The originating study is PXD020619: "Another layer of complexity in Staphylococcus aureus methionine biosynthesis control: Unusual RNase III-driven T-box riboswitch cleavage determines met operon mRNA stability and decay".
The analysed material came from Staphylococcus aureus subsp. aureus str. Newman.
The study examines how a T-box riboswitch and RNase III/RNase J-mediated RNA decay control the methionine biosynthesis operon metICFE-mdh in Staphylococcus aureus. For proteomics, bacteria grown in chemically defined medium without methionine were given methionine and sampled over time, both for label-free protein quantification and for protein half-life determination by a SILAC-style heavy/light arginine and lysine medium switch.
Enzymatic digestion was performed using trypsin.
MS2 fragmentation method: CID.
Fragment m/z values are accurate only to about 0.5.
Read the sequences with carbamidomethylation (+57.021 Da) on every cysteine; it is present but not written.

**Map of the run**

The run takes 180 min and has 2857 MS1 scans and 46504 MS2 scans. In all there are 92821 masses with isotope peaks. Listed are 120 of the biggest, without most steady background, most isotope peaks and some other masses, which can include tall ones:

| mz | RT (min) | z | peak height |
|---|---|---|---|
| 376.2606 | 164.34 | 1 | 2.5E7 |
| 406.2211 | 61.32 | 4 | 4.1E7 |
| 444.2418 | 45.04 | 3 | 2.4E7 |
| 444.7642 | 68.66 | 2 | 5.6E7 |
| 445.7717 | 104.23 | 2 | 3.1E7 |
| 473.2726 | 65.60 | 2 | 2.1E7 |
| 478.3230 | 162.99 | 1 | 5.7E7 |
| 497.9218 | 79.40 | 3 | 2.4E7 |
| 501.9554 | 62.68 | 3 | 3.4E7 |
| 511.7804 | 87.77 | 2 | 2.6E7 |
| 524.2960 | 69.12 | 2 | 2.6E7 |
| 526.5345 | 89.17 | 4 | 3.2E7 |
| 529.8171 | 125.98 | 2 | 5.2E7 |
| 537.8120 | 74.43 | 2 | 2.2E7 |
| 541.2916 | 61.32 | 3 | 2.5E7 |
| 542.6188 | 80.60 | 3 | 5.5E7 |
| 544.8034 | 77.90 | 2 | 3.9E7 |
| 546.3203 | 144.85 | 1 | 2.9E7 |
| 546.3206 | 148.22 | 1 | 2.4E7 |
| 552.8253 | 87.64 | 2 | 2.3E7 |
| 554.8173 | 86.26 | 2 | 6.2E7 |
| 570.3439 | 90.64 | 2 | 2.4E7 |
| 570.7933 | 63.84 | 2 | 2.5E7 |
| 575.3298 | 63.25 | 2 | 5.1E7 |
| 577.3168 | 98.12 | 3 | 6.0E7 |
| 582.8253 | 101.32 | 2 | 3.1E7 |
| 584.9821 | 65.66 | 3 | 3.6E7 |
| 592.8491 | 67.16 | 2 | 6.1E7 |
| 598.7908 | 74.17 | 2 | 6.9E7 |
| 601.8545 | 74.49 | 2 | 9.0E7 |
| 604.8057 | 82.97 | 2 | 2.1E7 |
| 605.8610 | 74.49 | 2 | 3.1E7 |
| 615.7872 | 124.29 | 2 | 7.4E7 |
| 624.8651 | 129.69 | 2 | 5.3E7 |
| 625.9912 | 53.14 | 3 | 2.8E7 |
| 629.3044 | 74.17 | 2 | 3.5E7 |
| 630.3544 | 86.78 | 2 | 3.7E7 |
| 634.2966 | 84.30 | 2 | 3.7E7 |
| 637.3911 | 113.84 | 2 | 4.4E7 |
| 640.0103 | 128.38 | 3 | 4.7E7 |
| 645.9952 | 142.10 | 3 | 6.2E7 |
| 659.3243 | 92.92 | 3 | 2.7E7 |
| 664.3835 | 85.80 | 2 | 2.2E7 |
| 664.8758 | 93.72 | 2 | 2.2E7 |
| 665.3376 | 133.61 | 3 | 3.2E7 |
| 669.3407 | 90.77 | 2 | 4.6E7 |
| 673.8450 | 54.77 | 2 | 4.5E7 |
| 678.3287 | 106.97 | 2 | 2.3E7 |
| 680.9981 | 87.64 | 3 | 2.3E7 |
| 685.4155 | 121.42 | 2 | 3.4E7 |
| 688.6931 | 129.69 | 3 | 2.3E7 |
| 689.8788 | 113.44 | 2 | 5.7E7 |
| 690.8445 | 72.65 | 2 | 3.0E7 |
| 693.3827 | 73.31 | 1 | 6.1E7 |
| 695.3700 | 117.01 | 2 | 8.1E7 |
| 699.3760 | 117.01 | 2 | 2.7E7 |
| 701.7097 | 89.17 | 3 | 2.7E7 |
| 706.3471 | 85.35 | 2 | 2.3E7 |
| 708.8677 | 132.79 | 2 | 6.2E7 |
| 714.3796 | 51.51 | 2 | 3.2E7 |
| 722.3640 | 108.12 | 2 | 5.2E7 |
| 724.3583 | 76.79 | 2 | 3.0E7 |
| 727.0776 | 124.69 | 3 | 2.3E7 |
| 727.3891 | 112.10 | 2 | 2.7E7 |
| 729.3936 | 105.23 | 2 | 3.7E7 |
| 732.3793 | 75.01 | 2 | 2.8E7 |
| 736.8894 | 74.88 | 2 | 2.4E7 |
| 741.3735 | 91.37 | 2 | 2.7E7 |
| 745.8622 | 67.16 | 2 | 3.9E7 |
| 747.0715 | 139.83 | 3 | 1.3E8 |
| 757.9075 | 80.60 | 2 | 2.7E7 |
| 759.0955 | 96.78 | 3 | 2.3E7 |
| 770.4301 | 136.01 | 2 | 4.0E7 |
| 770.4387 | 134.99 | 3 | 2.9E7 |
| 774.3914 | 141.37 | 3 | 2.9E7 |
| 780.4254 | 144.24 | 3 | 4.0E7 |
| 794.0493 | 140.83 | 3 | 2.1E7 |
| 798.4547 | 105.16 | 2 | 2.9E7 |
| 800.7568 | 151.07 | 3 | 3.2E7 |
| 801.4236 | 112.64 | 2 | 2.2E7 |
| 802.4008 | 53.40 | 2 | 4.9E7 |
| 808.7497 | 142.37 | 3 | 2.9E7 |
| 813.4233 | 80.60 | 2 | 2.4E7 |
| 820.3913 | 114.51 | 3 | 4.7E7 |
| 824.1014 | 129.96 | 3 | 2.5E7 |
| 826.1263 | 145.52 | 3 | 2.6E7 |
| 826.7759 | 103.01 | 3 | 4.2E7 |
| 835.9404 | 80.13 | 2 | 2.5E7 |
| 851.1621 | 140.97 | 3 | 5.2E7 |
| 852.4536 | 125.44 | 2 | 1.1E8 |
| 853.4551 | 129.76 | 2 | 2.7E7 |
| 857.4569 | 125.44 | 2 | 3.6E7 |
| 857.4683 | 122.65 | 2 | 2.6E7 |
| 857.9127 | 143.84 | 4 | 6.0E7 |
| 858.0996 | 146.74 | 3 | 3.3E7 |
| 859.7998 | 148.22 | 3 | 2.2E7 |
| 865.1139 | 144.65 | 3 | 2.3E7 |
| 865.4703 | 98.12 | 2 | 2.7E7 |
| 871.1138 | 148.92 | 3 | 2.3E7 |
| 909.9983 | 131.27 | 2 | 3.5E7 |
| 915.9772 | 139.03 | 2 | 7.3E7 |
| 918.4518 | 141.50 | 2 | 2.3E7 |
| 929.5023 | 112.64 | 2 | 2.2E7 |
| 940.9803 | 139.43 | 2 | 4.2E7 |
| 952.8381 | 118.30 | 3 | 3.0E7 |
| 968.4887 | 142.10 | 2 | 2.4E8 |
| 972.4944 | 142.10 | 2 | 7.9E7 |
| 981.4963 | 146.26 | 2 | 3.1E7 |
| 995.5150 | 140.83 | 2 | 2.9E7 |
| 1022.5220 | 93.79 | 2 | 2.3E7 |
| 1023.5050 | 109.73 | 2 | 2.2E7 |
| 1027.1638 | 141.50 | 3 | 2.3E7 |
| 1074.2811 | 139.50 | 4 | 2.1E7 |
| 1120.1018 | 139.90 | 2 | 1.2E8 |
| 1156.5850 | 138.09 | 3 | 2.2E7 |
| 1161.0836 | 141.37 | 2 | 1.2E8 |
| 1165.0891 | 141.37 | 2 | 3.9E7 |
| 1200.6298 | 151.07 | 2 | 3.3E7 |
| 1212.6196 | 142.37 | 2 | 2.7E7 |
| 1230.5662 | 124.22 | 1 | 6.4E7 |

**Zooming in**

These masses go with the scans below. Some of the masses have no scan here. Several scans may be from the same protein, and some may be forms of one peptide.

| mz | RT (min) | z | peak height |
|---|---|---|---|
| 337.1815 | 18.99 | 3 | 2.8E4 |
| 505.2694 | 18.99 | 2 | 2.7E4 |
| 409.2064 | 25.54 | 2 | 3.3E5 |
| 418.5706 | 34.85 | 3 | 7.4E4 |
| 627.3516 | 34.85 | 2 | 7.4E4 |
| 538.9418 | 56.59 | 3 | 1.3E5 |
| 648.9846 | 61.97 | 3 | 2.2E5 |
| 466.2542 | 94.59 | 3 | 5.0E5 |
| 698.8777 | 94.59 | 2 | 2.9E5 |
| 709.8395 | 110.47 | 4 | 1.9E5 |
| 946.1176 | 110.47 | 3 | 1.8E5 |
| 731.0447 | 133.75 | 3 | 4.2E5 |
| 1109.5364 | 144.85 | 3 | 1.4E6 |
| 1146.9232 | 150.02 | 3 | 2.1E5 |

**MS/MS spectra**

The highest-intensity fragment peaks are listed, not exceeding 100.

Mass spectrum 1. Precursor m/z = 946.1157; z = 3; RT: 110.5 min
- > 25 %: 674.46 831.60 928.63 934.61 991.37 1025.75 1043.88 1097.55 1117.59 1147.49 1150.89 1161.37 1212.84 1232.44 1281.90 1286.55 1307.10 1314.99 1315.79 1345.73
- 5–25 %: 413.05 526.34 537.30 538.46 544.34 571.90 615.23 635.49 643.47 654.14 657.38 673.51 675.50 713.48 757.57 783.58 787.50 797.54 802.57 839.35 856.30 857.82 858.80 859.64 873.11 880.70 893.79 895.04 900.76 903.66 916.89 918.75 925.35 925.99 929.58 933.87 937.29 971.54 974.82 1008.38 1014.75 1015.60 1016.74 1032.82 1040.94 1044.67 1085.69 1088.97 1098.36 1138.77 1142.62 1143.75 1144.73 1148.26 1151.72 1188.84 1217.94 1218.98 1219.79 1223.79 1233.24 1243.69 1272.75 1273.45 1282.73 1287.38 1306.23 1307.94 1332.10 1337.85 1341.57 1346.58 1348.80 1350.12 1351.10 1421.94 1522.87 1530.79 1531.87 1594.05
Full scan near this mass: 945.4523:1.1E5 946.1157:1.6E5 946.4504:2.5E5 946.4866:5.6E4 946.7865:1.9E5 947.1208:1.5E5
Fragment assignments:
y4+	537.30
y5+	674.46
y6+	787.50
y8+	1014.75
y9+	1143.75
y10+	1307.10
y10++	654.14
y11+	1421.94
y12+	1522.87
y13+	1594.05
y13++	797.54
y16++	933.87
y17++	991.37
y18++	1040.94
y19++	1097.55
y20++	1147.49
y21++	1212.84
y22++	1286.55
y23++	1314.99
y24++	1350.12
b5+	544.34
b6+	643.47
b8+	856.30
b9+	971.54
b10+	1085.69
b11+	1142.62
b11++	571.90
b12+	1243.69
b15+	1530.79
b19++	1025.75
b21++	1150.89
b22++	1232.44
b23++	1281.90
b24++	1345.73
y5-NH3+	657.38
y4+ iso1	538.46
y5+ iso1	675.50
y8+ iso1	1015.60
y9+ iso1	1144.73
y10+ iso1	1307.94
b15+ iso1	1531.87
Suggested sequence: HAGFMVNVDNGTATDYENLIHYVQK
Match confidence: 99%
Protein: UDP-N-acetylenolpyruvoylglucosamine reductase (murB, A6QF47)

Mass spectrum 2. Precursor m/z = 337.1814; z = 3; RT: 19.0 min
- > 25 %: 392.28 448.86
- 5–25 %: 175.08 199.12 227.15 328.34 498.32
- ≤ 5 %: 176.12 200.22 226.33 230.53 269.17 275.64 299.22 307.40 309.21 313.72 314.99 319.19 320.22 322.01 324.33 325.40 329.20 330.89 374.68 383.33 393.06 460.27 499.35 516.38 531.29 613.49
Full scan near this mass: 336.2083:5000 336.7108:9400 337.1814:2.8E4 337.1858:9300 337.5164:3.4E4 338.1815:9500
Fragment assignments:
y4+	460.27
y7++	392.28
y8++	448.86
b2+	227.15
b5++	275.64
y7-H2O++	383.33
a2+	199.12
Suggested sequence: IIGEHPKES
Match confidence: 99%
Protein: UDP-N-acetylenolpyruvoylglucosamine reductase (murB, A6QF47)

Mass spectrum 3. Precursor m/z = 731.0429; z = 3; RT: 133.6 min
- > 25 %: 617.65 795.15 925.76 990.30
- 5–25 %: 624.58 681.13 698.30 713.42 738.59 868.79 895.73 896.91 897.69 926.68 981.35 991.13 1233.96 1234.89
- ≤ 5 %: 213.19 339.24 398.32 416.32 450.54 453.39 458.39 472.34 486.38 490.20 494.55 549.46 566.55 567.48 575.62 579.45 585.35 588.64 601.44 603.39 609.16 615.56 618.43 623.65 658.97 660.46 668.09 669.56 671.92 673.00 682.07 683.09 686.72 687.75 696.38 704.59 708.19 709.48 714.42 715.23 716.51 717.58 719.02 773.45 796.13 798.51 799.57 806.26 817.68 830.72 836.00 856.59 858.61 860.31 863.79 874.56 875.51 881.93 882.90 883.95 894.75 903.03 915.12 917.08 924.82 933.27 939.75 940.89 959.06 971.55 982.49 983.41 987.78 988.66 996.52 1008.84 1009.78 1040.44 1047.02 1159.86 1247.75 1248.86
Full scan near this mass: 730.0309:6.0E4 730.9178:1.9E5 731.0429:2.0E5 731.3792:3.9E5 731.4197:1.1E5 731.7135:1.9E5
Fragment assignments:
y7+	773.45
y8+	874.56
y11+	1247.75
y11++	624.58
y12++	681.13
y14++	795.15
y15++	868.79
y17++	925.76
y17+++	617.65
y18++	990.30
y18+++	660.46
b6+	603.39
y11-H2O++	615.56
y18-H2O++	981.35
b6-H2O+	585.35
y13++ or b14++	738.59
y8+ iso1	875.51
y11+ iso1	1248.86
Suggested sequence: VLEGGFIDIPYLTGHEFGAR
Match confidence: 99%
Protein: ATP-dependent helicase/nuclease subunit A (addA, A6QFH8)

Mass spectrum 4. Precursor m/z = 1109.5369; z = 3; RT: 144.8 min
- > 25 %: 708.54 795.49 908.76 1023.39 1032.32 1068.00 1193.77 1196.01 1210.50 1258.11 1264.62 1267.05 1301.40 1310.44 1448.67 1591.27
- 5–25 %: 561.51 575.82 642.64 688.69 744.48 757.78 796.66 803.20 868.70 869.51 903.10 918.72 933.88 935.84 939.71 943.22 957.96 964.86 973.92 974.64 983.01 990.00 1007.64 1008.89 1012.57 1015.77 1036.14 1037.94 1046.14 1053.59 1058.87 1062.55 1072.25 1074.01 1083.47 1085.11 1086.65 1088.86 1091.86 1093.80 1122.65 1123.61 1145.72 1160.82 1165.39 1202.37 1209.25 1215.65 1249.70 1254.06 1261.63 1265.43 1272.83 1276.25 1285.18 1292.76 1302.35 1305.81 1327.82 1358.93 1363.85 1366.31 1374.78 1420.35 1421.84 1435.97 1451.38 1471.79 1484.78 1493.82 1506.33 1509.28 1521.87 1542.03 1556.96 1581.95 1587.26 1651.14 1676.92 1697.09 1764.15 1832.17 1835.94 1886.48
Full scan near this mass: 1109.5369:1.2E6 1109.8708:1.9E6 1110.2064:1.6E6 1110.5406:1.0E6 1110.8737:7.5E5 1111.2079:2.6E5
Fragment assignments:
y5+	561.51
y6+	708.54
y7+	795.49
y9+	1007.64
y10+	1122.65
y11+	1193.77
y12+	1264.62
y13+	1363.85
y16+	1651.14
b12+	1327.82
b15+	1676.92
b19++	1032.32
b20++	1068.00
b22++	1160.82
b23++	1210.50
b24++	1267.05
b25++	1310.44
y21-H2O++	1091.86
y27-H2O++	1435.97
b20-H2O++	1058.87
b25-H2O++	1301.40
b26-H2O++	1374.78
b30-H2O++	1581.95
y7+ iso1	796.66
y12+ iso1	1265.43
Suggested sequence: NLNPDFTMGHSLGEYSSLVAADVLSFEDAVK
Match confidence: 99%
Protein: Malonyl CoA-acyl carrier protein transacylase (fabD, Q93QD4)

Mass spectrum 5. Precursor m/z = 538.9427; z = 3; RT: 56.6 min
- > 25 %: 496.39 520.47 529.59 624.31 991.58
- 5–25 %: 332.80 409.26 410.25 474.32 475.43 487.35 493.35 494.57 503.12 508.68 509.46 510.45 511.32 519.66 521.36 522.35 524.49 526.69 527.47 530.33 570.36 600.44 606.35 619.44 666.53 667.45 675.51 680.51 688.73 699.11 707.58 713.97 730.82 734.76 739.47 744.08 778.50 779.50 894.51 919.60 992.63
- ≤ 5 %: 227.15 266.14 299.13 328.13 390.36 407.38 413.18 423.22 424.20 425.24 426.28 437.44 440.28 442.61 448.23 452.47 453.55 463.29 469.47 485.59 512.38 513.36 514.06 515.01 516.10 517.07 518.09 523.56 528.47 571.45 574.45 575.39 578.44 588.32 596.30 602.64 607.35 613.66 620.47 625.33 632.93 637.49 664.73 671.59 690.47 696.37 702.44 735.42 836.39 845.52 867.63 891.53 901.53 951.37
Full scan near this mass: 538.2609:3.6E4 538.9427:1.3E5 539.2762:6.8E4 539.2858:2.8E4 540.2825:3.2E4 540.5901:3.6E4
Fragment assignments:
y3+	423.22
y7+	894.51
y8+	991.58
y8++	496.39
y12++	675.51
y13++	739.47
b2+	266.14
b4+	424.20
b5+	511.32
b6+	624.31
b8+	836.39
b13++	734.76
b6-H2O+	606.35
y8-H2O++ or y13-H2O+++	487.35
b5-H2O+ or y13+++	493.35
b5+ iso1	512.38
b6+ iso1	625.33
y8+ iso1	992.63
Suggested sequence: HQSASIPDDLKFEK
Match confidence: 99%
Protein: ATP-dependent helicase/nuclease subunit A (addA, A6QFH8)

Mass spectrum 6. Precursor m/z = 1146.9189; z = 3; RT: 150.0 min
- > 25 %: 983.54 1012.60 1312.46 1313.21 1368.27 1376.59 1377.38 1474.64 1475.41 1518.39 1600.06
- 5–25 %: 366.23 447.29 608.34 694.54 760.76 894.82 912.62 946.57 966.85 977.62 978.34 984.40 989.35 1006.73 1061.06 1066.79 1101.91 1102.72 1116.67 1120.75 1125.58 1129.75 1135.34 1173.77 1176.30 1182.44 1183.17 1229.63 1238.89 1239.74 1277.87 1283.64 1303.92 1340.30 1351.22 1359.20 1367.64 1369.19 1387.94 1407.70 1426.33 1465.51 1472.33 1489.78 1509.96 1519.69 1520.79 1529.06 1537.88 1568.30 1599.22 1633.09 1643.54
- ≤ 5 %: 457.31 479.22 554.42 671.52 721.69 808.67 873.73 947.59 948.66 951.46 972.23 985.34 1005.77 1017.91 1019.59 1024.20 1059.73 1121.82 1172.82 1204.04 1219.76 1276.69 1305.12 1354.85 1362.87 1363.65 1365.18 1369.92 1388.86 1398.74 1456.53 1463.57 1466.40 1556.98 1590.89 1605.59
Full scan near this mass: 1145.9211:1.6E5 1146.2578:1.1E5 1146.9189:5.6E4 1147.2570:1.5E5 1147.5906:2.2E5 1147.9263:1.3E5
Fragment assignments:
y4+	366.23
y5+	479.22
y6+	608.34
y10+	1120.75
y11+	1219.76
y12+	1276.69
y14+	1519.69
y14++	760.76
y17++	966.85
y21++	1182.44
y22++	1238.89
y23++	1312.46
y24++	1376.59
y26++	1474.64
y26+++	983.54
y27+++	1012.60
y28++	1599.22
b13-H2O+	1489.78
y24-NH3++ or y24-H2O++	1367.64
y10+ iso1	1121.82
y14+ iso1	1520.79
Suggested sequence: QLYSPVQFINSTEWLIDQGVDHFIEIGPGK[Label:13C(6)15N(2)]
Match confidence: 99%
Protein: Malonyl CoA-acyl carrier protein transacylase (fabD, Q93QD4)

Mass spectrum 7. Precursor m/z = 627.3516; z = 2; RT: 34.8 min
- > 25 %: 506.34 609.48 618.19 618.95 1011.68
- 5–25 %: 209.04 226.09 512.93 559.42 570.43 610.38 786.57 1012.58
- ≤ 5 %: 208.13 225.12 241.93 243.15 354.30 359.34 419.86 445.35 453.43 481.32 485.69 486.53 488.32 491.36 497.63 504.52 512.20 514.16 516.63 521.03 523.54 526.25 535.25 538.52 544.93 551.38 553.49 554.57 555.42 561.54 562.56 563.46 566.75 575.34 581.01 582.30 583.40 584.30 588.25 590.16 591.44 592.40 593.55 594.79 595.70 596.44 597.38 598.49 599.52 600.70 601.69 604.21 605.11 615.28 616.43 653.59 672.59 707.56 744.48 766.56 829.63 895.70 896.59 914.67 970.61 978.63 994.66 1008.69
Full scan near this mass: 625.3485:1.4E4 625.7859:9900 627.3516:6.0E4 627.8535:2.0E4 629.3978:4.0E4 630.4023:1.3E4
Fragment assignments:
y3+	359.34
y4+	488.32
y5+	559.42
y6+	672.59
y7+	786.57
y8+	914.67
y9+	1011.68
y9++	506.34
y10++	570.43
b2+	243.15
b5+	582.30
y9-NH3+	994.66
b2-H2O+	225.12
b2-NH3+	226.09
p-H2O++	618.19
y9+ iso1	1012.58
Suggested sequence: NKPQNLAEIAR
Match confidence: 99%
Protein: Uncharacterized protein (NWMN_1018, A0A0H3K7I3)

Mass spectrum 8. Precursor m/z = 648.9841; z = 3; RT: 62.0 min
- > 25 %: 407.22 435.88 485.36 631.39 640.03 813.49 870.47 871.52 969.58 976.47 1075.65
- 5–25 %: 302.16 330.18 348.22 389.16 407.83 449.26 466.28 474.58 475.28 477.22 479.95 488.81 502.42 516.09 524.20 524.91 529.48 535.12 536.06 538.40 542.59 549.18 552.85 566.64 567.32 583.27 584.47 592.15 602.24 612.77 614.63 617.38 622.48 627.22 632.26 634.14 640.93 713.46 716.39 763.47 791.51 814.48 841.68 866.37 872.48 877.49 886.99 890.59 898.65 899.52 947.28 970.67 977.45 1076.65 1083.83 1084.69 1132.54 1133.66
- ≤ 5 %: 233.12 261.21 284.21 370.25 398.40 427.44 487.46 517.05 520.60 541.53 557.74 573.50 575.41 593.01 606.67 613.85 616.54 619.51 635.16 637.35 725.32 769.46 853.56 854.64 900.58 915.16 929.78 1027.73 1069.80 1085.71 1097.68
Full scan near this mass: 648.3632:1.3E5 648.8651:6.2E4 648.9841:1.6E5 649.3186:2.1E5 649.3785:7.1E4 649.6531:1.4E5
Fragment assignments:
y5+	602.24
y6+	716.39
y7+	813.49
y7++	407.22
y8+	870.47
y8++	435.88
y9+	969.58
y9++	485.36
y11++	592.15
b7+	763.47
b9+	976.47
b9++	488.81
b10+	1075.65
b10++	538.40
b11+	1132.54
b11++	566.64
b10-H2O++	529.48
y7+ iso1	814.48
y8+ iso1	871.52
y9+ iso1	970.67
b9+ iso1	977.45
b10+ iso1	1076.65
b11+ iso1	1133.66
Suggested sequence: GKDFGEENVVGPNDNVVR
Match confidence: 99%
Protein: ATP-dependent helicase/nuclease subunit A (addA, A6QFH8)

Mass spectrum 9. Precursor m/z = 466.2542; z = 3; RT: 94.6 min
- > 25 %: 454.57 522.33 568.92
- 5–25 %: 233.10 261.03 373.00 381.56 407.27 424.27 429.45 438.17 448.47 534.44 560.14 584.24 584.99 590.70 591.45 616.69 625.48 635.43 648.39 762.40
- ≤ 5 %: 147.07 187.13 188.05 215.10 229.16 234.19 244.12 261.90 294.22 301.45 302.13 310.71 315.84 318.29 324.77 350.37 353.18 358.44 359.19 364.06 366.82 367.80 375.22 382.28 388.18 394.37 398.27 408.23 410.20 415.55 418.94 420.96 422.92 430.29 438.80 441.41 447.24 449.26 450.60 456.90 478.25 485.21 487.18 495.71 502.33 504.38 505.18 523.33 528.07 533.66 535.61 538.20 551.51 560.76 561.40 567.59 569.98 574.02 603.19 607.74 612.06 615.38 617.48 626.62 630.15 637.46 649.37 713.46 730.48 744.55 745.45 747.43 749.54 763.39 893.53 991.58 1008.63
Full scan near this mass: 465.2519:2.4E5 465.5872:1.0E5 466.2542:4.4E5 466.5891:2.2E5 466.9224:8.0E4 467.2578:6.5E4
Fragment assignments:
y6++	373.00
b3+	424.27
b9++	568.92
b5-H2O+	635.43
b9-H2O++	560.14
Suggested sequence: YFLNDEQVKIK
Match confidence: 99%
Protein: ATP-binding domain-containing protein (LB359_19245, A0AAW4YEU9)

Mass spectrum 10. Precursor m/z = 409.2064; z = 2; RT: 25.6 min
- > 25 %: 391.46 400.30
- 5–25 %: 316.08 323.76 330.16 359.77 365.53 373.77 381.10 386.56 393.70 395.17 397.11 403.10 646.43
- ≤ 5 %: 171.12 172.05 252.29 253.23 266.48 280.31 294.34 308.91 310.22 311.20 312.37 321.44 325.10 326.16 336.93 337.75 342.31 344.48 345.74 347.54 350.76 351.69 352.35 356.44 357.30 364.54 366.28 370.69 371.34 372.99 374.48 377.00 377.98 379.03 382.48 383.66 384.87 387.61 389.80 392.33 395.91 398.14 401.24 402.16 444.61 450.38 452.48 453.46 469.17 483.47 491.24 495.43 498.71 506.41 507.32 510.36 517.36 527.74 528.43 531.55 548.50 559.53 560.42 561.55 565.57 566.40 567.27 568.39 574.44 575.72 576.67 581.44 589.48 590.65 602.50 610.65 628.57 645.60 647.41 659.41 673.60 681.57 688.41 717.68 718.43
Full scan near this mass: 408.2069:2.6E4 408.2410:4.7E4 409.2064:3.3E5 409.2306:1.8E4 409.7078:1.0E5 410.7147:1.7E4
Fragment assignments: none made
Suggested sequence: not identified

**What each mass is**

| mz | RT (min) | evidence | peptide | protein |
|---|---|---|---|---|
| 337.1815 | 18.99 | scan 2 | IIGEHPKES | murB |
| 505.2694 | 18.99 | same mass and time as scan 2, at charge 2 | IIGEHPKES | murB |
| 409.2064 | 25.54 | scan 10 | unknown | - |
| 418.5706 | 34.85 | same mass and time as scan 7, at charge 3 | NKPQNLAEIAR | Uncharacterized protein (A0A0H3K7I3) |
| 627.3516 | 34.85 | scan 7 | NKPQNLAEIAR | Uncharacterized protein (A0A0H3K7I3) |
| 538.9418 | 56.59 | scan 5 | HQSASIPDDLKFEK | addA |
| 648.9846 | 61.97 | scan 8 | GKDFGEENVVGPNDNVVR | addA |
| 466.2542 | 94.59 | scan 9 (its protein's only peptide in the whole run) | YFLNDEQVKIK | ATP-binding domain-containing protein (A0AAW4YEU9) (rests on one peptide) |
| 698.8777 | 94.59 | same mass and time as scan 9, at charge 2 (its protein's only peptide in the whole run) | YFLNDEQVKIK | ATP-binding domain-containing protein (A0AAW4YEU9) (rests on one peptide) |
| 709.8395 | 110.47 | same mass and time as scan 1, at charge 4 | HAGFMVNVDNGTATDYENLIHYVQK | murB |
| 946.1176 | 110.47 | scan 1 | HAGFMVNVDNGTATDYENLIHYVQK | murB |
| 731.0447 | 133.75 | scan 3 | VLEGGFIDIPYLTGHEFGAR | addA |
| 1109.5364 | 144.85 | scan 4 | NLNPDFTMGHSLGEYSSLVAADVLSFEDAVK | fabD |
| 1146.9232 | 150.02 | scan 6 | QLYSPVQFINSTEWLIDQGVDHFIEIGPGK[Label:13C(6)15N(2)] | fabD |

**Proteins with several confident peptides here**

- Scans 1 and 2: 2 peptides of UDP-N-acetylenolpyruvoylglucosamine reductase (murB, A6QF47). These scans cover residues 259-283 and 299-307 of its 307 residues.
- Scans 3, 5 and 8: 3 peptides of ATP-dependent helicase/nuclease subunit A (addA, A6QFH8). These scans cover residues 262-281, 760-777 and 913-926 of its 1217 residues.
- Scans 4 and 6: 2 peptides of Malonyl CoA-acyl carrier protein transacylase (fabD, Q93QD4). These scans cover residues 79-109 and 248-277 of its 308 residues.